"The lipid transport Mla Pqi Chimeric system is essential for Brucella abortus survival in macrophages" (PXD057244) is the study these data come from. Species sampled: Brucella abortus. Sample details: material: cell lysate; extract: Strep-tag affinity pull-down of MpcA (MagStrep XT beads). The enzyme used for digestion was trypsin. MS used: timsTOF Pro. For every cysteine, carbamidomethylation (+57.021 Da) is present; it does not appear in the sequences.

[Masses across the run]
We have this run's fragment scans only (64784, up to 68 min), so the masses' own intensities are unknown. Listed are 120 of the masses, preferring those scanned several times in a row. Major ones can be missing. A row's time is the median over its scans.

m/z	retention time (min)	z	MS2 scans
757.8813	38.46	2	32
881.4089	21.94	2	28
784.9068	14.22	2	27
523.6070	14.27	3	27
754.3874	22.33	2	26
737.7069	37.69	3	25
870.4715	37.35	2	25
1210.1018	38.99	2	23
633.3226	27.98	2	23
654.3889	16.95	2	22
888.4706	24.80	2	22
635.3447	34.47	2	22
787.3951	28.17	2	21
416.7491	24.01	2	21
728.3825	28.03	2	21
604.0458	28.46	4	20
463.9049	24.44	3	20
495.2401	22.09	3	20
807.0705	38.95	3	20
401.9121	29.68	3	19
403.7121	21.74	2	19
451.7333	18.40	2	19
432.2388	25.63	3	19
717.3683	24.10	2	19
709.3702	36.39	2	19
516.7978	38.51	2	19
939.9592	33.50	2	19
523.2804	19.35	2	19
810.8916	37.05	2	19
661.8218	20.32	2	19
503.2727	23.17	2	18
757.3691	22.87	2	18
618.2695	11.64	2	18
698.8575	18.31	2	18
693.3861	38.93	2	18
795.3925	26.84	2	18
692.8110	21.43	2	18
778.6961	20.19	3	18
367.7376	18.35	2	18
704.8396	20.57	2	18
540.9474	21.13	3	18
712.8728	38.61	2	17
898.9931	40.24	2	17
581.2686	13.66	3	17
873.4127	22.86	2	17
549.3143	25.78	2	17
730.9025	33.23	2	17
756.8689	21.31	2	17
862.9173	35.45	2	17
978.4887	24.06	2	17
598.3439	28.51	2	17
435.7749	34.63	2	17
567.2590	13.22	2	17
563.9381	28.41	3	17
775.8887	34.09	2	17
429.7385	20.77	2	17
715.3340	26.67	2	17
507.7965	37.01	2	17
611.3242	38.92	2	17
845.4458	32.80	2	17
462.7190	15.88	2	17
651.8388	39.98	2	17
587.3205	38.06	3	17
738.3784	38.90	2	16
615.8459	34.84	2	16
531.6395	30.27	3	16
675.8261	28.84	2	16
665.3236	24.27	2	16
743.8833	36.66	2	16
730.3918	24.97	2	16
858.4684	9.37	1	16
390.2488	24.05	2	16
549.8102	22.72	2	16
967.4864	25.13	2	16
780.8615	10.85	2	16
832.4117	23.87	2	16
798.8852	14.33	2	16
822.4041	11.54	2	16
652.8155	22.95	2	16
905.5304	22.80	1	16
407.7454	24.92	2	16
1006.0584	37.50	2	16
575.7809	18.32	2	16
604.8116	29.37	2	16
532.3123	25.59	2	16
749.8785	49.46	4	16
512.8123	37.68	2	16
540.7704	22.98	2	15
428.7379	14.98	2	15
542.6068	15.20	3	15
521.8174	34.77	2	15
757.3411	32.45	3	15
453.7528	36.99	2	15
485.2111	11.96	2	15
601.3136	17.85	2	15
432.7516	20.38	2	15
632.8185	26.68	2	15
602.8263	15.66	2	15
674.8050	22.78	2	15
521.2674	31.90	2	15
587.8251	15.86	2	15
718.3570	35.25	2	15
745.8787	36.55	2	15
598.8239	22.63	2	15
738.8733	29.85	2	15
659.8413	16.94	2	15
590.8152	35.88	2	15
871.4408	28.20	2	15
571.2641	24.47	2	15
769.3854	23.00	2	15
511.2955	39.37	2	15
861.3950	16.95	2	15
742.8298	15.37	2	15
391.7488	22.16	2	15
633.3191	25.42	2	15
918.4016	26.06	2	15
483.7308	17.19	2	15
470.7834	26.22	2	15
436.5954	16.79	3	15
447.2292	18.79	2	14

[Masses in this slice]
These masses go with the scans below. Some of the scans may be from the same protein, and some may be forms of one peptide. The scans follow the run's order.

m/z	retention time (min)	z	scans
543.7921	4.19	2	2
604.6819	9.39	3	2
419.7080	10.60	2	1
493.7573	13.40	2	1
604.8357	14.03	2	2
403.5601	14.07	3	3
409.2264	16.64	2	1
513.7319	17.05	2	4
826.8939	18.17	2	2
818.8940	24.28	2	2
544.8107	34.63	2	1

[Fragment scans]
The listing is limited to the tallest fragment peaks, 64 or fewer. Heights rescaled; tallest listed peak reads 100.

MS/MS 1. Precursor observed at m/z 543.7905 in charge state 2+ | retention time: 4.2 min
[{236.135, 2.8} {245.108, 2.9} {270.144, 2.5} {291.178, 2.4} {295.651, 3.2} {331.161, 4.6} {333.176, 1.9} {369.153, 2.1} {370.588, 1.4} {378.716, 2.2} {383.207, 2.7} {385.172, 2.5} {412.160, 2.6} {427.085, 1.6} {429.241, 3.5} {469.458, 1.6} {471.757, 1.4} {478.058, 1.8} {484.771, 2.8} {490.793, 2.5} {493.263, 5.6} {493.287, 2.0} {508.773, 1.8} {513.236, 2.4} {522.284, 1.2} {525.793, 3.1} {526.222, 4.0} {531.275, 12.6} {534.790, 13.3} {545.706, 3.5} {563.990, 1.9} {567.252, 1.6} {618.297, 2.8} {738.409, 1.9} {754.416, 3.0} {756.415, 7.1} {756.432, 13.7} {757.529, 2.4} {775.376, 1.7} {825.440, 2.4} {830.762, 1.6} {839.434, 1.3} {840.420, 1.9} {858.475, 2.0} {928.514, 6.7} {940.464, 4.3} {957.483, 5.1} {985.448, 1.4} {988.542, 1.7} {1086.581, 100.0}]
Peptide: TGATPKPTADK
Confidence: 99%
Fragment assignments: 270.144 [b6-NH3++]; 331.161 [b4]; 333.176 [y3]; 378.716 [y7++]; 385.172 [internal PTAD]; 429.241 [y8++]; 493.263 [y10++]; 531.275 [y5]; 534.790 [p-H2O++]; 738.409 [y7-H2O]; 754.416 [b8]; 756.432 [y7]; 825.440 [b9]; 928.514 [y9]; 940.464 [b10]; 1086.581 [p]

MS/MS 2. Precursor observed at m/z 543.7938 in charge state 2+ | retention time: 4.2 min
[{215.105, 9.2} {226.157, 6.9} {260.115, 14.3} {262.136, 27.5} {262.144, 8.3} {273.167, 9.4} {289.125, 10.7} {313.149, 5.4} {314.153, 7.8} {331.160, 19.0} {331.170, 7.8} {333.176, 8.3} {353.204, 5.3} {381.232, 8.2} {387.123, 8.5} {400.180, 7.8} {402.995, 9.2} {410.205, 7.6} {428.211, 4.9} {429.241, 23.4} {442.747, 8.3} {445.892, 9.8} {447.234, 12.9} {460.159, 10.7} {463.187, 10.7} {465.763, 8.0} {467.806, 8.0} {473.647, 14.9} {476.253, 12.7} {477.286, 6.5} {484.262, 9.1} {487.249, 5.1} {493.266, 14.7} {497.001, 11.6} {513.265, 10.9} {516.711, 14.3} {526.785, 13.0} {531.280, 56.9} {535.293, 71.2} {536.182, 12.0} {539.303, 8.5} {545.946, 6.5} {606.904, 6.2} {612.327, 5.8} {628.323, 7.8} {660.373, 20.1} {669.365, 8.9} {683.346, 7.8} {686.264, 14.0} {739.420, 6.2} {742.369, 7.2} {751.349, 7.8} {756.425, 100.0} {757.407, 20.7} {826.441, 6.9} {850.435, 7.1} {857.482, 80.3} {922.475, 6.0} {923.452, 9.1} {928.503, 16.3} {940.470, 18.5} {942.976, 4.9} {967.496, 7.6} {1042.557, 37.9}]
Same precursor as scan 1 and at about the same time. The peaks in common include scan 1's b4, b10, y3, y5, y7, y8++, y9 and y10++.
Peptide: TGATPKPTADK
Confidence: 99%
Fragment assignments: 262.136 [y2]; 313.149 [b4-H2O]; 331.160 [b4]; 333.176 [y3]; 410.205 [b5-H2O]; 428.211 [b5]; 429.241 [y8++]; 484.262 [y10-H2O++]; 493.266 [y10++]; 513.265 [y5-H2O]; 531.280 [y5]; 756.425 [y7]; 857.482 [y8]; 922.475 [b10-H2O]; 923.452 [b10-NH3]; 928.503 [y9]; 940.470 [b10]

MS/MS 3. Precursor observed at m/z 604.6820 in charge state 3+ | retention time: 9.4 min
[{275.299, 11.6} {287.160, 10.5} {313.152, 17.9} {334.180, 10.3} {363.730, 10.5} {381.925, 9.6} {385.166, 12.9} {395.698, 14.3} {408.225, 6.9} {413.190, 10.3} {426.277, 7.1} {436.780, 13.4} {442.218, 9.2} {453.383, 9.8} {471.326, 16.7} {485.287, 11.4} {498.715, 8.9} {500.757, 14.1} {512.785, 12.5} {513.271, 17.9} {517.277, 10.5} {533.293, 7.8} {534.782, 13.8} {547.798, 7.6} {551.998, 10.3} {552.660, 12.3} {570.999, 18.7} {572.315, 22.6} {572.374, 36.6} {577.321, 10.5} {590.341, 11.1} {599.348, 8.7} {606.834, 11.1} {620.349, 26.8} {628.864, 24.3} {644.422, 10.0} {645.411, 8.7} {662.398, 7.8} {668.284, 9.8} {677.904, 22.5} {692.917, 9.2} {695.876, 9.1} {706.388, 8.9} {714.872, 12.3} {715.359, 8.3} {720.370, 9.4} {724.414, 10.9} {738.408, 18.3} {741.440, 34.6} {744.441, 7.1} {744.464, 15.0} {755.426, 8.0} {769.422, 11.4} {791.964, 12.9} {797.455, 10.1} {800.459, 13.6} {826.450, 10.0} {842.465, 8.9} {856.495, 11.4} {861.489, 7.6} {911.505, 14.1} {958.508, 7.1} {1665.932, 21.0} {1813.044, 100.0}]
Relative to scan 1, the neutral mass is about 725.46 Da heavier. Shifted by that mass, divided by the ion's charge: that scan's b10 to 1665.932 (b17 here), y7++ to 741.440 (y14++ here), y8++ to 791.964 (y15++ here).
Peptide: TGATPKPTADKTATPVKK
Confidence: 99%
Fragment assignments: 313.152 [b4-H2O]; 363.730 [y7-H2O++]; 436.780 [y8++]; 471.326 [y4]; 485.287 [y9-H2O++]; 513.271 [internal PTADK]; 534.782 [b11++]; 570.999 [y17+++]; 572.374 [y5]; 620.349 [y12-NH3++]; 628.864 [y12++]; 692.917 [y13++]; 741.440 [y14++]; 744.464 [y7]; 769.422 [b16++]; 791.964 [y15++]; 1665.932 [b17]

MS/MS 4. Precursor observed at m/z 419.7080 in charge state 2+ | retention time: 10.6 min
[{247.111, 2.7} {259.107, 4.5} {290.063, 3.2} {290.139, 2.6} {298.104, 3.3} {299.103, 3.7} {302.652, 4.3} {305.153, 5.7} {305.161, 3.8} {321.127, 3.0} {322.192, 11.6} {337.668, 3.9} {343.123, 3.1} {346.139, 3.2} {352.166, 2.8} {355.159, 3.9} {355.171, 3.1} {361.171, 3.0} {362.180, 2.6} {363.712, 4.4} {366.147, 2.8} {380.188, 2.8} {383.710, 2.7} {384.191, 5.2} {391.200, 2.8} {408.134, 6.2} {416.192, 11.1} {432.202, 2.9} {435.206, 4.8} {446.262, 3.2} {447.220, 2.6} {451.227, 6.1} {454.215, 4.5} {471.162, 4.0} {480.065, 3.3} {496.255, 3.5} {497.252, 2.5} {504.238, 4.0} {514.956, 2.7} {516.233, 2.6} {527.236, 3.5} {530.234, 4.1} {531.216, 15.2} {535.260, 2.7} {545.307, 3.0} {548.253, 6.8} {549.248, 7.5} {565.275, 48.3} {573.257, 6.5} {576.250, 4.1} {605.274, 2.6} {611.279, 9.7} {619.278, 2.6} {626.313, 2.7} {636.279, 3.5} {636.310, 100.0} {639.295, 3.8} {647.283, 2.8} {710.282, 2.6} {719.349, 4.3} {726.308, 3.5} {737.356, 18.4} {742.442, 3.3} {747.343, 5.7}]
Peptide: TTANEFR
Confidence: 99%
Fragment assignments: 305.161 [y2-NH3]; 322.192 [y2]; 451.227 [y3]; 548.253 [y4-NH3]; 565.275 [y4]; 619.278 [y5-NH3]; 636.310 [y5]; 719.349 [y6-H2O]; 737.356 [y6]

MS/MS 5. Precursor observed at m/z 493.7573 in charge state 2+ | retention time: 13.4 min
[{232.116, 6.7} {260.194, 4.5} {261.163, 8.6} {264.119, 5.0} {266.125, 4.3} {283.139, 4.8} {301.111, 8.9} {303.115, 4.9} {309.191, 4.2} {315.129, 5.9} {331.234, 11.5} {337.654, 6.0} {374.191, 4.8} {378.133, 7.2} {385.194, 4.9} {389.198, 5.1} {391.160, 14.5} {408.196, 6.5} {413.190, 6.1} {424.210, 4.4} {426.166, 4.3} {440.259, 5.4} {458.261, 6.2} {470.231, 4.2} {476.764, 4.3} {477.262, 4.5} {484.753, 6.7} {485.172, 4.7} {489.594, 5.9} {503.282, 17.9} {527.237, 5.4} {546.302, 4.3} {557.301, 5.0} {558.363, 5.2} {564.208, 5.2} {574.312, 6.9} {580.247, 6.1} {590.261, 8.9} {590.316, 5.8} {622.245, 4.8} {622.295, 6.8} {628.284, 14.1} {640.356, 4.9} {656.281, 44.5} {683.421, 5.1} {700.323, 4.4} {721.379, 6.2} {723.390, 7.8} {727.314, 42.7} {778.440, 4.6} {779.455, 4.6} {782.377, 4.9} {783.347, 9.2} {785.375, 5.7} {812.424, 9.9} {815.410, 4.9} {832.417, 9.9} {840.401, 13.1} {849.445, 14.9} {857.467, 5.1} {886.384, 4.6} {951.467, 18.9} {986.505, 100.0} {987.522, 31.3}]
Peptide: HQFNEALK
Confidence: 99%
Fragment assignments: 260.194 [y2]; 264.119 [b4++]; 266.125 [b2]; 315.129 [internal NEA]; 331.234 [y3]; 385.194 [a3]; 391.160 [internal FNE]; 413.190 [b3]; 484.753 [p-H2O++]; 527.237 [b4]; 557.301 [y5-NH3]; 574.312 [y5]; 628.284 [a5]; 656.281 [b5]; 721.379 [y6]; 727.314 [b6]; 832.417 [y7-NH3]; 840.401 [b7]; 849.445 [y7]; 986.505 [p]

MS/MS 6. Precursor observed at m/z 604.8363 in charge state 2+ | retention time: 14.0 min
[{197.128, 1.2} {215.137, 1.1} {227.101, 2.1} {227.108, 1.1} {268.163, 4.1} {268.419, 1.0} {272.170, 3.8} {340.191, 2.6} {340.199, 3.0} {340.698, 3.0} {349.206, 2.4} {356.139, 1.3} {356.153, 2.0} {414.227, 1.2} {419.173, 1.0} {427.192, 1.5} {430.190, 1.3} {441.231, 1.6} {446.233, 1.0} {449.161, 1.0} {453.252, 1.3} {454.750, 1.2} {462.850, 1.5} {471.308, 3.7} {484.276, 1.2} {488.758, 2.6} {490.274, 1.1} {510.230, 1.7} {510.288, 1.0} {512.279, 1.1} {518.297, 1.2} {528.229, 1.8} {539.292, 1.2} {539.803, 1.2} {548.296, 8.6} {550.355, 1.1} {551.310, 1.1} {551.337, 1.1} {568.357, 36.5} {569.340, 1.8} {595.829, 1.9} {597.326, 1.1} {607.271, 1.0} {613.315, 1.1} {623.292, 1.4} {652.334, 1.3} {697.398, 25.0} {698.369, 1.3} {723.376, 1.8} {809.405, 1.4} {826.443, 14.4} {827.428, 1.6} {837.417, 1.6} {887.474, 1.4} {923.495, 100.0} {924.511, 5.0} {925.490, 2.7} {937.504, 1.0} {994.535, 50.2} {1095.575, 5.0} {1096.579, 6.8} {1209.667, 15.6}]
Peptide: ITAPEEPAKPR
Confidence: 99%
Fragment assignments: 197.128 [b2-H2O]; 215.137 [b2]; 227.101 [internal PE]; 268.163 [b3-H2O]; 272.170 [y2]; 340.199 [y6-H2O++]; 349.206 [y6++]; 453.252 [y8-H2O++]; 471.308 [y4]; 484.276 [a5]; 488.758 [y9-H2O++]; 512.279 [b5]; 539.292 [y10-H2O++]; 548.296 [y10++]; 551.337 [y5-NH3]; 568.357 [y5]; 595.829 [p-H2O++]; 623.292 [b6-H2O]; 652.334 [internal PEEPAK]; 697.398 [y6]; 809.405 [b8]; 826.443 [y7]; 923.495 [y8]; 937.504 [b9]; 994.535 [y9]; 1095.575 [y10]; 1096.579 [y10 iso1]

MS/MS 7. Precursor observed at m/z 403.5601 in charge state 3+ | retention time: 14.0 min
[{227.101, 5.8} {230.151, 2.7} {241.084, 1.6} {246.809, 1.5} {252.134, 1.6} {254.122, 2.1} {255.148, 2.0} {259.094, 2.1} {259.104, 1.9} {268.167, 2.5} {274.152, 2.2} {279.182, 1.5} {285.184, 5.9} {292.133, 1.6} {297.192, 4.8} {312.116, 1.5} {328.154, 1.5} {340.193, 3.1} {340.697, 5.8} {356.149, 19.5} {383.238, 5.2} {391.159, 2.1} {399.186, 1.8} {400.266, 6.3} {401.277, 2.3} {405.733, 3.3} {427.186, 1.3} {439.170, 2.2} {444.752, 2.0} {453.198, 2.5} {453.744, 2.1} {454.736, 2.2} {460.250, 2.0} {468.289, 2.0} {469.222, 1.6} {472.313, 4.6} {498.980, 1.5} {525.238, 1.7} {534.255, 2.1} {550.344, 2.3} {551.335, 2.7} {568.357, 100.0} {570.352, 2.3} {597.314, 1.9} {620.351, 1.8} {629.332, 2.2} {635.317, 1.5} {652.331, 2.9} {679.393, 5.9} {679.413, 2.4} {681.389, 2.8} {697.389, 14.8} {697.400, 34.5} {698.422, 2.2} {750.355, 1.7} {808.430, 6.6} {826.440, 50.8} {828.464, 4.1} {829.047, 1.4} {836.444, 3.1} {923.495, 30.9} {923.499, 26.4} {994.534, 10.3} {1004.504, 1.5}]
The same neutral mass as scan 6, at another charge and at about the same time. The peaks in common include that scan's y5, y6, y7, y8 and y9.
Peptide: ITAPEEPAKPR
Confidence: 99%
Fragment assignments: 227.101 [internal PE]; 241.084 [internal EE-H2O]; 255.148 [y2-NH3]; 259.094 [internal EE]; 268.167 [b3-H2O]; 297.192 [internal PAK]; 383.238 [y3-NH3]; 399.186 [internal TAPE]; 400.266 [y3]; 453.198 [internal PEEP]; 460.250 [b9-H2O++]; 551.335 [y5-NH3]; 568.357 [y5]; 652.331 [internal PEEPAK]; 679.393 [y6-H2O]; 697.400 [y6]; 808.430 [y7-H2O]; 826.440 [y7]; 923.495 [y8]; 994.534 [y9]

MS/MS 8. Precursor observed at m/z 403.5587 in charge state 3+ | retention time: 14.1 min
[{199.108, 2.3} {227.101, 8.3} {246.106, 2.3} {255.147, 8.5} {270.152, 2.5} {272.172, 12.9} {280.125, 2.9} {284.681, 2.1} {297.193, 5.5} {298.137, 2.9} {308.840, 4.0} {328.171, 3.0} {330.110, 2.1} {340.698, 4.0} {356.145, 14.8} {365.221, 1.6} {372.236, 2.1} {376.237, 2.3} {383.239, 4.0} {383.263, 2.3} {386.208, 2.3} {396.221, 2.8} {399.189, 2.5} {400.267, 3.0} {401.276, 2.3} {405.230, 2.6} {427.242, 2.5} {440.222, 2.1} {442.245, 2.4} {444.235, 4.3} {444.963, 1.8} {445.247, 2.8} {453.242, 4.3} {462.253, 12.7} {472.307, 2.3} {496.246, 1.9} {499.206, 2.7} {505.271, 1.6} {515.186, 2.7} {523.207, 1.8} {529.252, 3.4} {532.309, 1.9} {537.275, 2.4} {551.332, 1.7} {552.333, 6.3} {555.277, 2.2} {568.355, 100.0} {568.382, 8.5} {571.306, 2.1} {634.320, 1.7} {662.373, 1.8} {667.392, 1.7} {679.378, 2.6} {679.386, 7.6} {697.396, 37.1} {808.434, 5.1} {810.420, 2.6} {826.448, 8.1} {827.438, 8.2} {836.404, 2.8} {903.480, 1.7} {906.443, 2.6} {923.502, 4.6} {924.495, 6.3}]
Same neutral mass as scan 6, at another charge and at about the same time. The peaks in common include that scan's y2, y5, y6, y7 and y8.
Peptide: ITAPEEPAKPR
Confidence: 99%
Fragment assignments: 199.108 [internal PE-CO]; 227.101 [internal PE]; 255.147 [y2-NH3]; 272.172 [y2]; 284.681 [y5++]; 297.193 [internal PAK]; 356.145 [internal PEE]; 365.221 [b4-H2O]; 383.239 [y3-NH3]; 399.189 [internal TAPE]; 400.267 [y3]; 453.242 [y8-H2O++]; 462.253 [y8++]; 551.332 [y5-NH3]; 568.355 [y5]; 679.386 [y6-H2O]; 697.396 [y6]; 808.434 [y7-H2O]; 826.448 [y7]; 923.502 [y8]

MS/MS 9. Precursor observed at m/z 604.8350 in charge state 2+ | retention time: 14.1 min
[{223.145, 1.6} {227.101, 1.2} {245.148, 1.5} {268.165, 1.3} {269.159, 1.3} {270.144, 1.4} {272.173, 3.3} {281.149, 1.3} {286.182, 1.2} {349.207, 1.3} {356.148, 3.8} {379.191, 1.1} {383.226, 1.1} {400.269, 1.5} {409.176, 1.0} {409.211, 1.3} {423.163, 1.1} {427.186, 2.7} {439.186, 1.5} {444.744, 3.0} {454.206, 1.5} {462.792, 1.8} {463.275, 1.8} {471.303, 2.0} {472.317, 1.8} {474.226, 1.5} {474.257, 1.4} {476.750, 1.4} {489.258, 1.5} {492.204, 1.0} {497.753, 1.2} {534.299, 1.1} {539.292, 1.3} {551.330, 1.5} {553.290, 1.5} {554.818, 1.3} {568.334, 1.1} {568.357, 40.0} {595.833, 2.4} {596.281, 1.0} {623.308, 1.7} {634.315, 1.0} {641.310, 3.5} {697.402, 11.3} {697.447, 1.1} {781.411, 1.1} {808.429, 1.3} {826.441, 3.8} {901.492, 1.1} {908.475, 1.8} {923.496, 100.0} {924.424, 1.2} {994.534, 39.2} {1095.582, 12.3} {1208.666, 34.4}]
The same neutral mass as scan 8, at another charge and at about the same time. Shared peaks include that scan's y2, y3, y5, y6, y7 and y8.
Peptide: ITAPEEPAKPR
Confidence: 99%
Fragment assignments: 227.101 [internal PE]; 268.165 [b3-H2O]; 270.144 [internal TAP]; 272.173 [y2]; 286.182 [b3]; 349.207 [y6++]; 356.148 [internal PEE]; 383.226 [b4]; 400.269 [y3]; 427.186 [internal APEE]; 471.303 [y4]; 489.258 [y9-NH3++]; 539.292 [y10-H2O++]; 551.330 [y5-NH3]; 568.357 [y5]; 595.833 [p-H2O++]; 623.308 [b6-H2O]; 641.310 [b6]; 697.402 [y6]; 808.429 [y7-H2O]; 826.441 [y7]; 923.496 [y8]; 994.534 [y9]; 1095.582 [y10]; 1208.666 [p]

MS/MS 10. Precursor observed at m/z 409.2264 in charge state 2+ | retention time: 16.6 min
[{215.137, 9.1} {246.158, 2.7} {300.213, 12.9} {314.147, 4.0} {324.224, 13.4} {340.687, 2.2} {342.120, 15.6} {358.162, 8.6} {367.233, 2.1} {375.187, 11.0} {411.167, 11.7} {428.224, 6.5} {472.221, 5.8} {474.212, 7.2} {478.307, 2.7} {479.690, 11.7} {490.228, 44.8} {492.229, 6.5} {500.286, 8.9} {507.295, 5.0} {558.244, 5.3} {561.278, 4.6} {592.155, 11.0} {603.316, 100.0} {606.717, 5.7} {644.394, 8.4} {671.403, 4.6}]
Peptide: TIIDEAR
Confidence: 80%
Fragment assignments: 215.137 [b2]; 246.158 [y2]; 358.162 [internal IDE]; 472.221 [y4-H2O]; 490.228 [y4]; 603.316 [y5]

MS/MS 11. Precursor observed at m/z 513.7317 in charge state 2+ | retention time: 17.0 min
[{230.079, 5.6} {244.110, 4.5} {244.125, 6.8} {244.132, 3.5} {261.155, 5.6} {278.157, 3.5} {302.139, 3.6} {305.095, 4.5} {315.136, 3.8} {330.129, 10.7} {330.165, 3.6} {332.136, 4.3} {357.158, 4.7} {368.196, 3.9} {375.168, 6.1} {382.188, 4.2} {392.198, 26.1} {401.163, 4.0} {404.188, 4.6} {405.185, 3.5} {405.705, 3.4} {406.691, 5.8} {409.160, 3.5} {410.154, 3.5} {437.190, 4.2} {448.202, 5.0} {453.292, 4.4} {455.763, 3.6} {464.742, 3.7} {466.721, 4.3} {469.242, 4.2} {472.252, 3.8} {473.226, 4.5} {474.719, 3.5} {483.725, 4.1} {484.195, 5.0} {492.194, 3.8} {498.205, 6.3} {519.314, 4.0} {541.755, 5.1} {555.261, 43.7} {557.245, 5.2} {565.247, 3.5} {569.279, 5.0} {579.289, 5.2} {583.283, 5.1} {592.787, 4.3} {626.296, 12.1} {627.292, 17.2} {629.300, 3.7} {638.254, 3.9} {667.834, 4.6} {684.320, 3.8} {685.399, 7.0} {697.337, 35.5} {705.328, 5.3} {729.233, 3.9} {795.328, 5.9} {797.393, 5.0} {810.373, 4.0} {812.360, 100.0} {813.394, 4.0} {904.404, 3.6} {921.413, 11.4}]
Peptide: DVDAAYMNK
Confidence: 99%
Fragment assignments: 244.132 [y2-NH3]; 261.155 [y2]; 302.139 [a3]; 330.129 [b3]; 375.168 [y3-NH3]; 392.198 [y3]; 401.163 [b4]; 406.691 [y7++]; 555.261 [y4]; 626.296 [y5]; 697.337 [y6]; 795.328 [y7-NH3]; 812.360 [y7]

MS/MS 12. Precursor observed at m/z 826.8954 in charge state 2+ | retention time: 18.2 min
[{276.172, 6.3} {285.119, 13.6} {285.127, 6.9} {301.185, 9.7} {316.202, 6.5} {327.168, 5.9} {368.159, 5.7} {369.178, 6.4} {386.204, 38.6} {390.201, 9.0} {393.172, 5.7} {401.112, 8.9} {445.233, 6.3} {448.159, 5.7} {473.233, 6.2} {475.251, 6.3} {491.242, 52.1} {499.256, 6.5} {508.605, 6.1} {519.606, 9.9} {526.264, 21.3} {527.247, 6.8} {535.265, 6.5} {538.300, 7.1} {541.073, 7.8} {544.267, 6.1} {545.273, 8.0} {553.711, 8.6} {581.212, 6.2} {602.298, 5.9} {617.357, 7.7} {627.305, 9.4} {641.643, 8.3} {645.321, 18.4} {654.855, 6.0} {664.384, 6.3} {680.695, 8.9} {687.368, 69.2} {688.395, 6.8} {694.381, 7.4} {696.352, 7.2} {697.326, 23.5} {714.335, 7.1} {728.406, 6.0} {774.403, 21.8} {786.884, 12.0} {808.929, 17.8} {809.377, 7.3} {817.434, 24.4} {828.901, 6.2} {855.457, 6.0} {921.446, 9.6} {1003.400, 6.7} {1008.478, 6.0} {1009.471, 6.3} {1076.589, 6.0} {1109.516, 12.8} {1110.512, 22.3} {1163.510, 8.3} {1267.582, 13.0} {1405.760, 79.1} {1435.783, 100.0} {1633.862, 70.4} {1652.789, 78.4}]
Peptide: SGLQSATSM(ox)SPVTENK
Confidence: 99%
Fragment assignments: 369.178 [b4-NH3]; 386.204 [b4]; 390.201 [y3]; 473.233 [b5]; 491.242 [y4]; 526.264 [b6-H2O]; 527.247 [b6-NH3]; 544.267 [b6]; 627.305 [b7-H2O]; 645.321 [b7]; 687.368 [y6]; 714.335 [b8-H2O]; 774.403 [y7]; 921.446 [y8]; 1008.478 [y9]; 1109.516 [y10]; 1163.510 [y11-NH3]; 1267.582 [y12]; 1652.789 [p]

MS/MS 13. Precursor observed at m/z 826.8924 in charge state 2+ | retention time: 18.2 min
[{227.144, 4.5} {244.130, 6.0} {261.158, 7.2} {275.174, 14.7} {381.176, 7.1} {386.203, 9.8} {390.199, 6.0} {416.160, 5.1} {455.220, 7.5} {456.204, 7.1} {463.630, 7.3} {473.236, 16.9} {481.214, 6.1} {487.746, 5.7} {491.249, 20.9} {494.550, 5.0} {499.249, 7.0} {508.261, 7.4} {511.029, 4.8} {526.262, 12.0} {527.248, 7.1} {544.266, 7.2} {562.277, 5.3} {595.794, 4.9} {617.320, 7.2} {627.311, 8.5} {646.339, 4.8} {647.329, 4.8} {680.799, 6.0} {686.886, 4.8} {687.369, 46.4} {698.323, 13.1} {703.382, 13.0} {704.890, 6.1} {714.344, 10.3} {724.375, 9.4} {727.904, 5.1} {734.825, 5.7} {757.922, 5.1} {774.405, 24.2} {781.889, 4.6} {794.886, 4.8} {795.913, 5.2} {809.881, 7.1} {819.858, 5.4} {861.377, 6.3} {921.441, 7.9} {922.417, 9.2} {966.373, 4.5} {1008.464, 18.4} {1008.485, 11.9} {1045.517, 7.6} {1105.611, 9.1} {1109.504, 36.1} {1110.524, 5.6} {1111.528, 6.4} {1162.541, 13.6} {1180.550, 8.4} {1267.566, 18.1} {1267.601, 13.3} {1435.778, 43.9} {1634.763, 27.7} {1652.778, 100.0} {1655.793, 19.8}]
The same precursor as scan 12 and at about the same time. Recurring here: that scan's y3, y4, y6, y7, y8, y9, y10 and y12.
Peptide: SGLQSATSM(ox)SPVTENK
Confidence: 99%
Fragment assignments: 244.130 [y2-NH3]; 261.158 [y2]; 386.203 [b4]; 390.199 [y3]; 455.220 [b5-H2O]; 456.204 [b5-NH3]; 473.236 [b5]; 491.249 [y4]; 526.262 [b6-H2O]; 527.248 [b6-NH3]; 544.266 [b6]; 627.311 [b7-H2O]; 687.369 [y6]; 698.323 [y13++]; 714.344 [b8-H2O]; 774.405 [y7]; 861.377 [b9-H2O]; 921.441 [y8]; 1008.464 [y9]; 1045.517 [y10-CH4SO]; 1109.504 [y10]; 1162.541 [b12]; 1180.550 [y11]; 1267.566 [y12]; 1652.778 [p]

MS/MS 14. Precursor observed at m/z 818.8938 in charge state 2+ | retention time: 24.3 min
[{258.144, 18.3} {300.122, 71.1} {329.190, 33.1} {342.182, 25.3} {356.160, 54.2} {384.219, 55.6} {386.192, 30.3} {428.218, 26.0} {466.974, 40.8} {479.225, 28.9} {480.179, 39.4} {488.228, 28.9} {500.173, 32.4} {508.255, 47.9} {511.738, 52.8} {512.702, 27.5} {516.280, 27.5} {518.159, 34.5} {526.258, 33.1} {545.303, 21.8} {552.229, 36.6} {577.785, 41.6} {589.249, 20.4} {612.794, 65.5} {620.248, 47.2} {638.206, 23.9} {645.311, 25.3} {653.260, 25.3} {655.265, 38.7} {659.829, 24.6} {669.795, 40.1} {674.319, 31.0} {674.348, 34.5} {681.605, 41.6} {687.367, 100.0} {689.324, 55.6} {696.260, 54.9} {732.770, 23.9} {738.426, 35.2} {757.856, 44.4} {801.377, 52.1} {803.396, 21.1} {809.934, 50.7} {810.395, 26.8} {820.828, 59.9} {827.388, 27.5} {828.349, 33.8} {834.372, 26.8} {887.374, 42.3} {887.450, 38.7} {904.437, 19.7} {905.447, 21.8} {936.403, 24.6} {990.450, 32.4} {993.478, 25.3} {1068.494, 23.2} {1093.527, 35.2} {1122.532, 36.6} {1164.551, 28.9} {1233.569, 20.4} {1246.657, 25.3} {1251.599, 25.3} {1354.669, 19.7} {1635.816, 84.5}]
Against scan 13, the neutral mass is about 16.00 Da lighter. Shared peaks include that scan's y6. Shifted by that mass: that scan's y8 to 905.447, y10 to 1093.527, y11 to 1164.551.
Peptide: SGLQSATSMSPVTENK
Confidence: 90%
Fragment assignments: 258.144 [b3]; 488.228 [y9-NH3++]; 526.258 [b6-H2O]; 645.311 [b7]; 687.367 [y6]; 810.395 [p-NH3++]; 905.447 [y8]; 1093.527 [y10]; 1164.551 [y11]; 1233.569 [y12-H2O]; 1251.599 [y12]

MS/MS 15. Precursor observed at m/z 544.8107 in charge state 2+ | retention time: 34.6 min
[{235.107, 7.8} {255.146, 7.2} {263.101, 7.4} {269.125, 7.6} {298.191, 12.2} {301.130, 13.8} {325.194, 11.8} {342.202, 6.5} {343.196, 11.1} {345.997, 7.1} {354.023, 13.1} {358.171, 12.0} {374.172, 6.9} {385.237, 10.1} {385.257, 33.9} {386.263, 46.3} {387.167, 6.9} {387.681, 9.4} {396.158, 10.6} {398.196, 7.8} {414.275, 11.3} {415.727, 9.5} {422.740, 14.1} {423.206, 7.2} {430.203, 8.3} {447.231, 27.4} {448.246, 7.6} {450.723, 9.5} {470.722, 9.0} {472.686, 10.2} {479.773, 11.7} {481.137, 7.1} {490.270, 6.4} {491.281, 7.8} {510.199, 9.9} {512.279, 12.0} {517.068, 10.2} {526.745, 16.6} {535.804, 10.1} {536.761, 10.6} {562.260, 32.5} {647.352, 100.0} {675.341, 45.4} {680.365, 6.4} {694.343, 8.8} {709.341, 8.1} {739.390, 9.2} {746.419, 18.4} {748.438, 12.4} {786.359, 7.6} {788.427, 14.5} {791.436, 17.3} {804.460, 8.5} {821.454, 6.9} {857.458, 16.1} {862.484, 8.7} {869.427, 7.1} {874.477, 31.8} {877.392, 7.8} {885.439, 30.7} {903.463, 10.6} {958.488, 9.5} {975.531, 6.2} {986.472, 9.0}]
Peptide: LTQVFDPIR
Confidence: 99%
Fragment assignments: 343.196 [b3]; 385.257 [y3]; 535.804 [p-H2O++]; 647.352 [y5]; 746.419 [y6]; 857.458 [y7-NH3]; 874.477 [y7]; 958.488 [y8-NH3]; 975.531 [y8]
Apparently also in the isolation window: WNILDTGNR/2 at m/z 544.78, with 301.130 [b2]; 447.231 [y4]; 562.260 [y5]; 675.341 [y6]; 788.427 [y7]

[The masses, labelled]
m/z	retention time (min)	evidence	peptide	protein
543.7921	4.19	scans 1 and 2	TGATPKPTADK	tatB
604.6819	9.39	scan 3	TGATPKPTADKTATPVKK	tatB
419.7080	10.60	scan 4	TTANEFR	tatB
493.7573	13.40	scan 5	HQFNEALK	tatB
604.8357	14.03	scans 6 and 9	ITAPEEPAKPR	tatB
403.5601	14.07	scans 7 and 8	ITAPEEPAKPR	tatB
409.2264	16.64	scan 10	TIIDEAR (uncertain)	tatB, if the peptide is right
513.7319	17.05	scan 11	DVDAAYMNK	KRT5 of Homo sapiens (or a close relative), a contaminant
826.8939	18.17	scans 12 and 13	SGLQSATSM(ox)SPVTENK	tatB
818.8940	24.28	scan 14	SGLQSATSMSPVTENK	tatB
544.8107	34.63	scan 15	LTQVFDPIR	tatB

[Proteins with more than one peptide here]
- Scans 1, 2, 3, 4, 5, 6, 7, 8, 9, 12, 13, 14 and 15: 7 peptides of Sec-independent protein translocase protein TatB (tatB, Q57DM4). These scans cover residues 51-65, 88-96, 104-119, 144-154 and 177-194 of its 203 residues. Scan 10 may belong here too.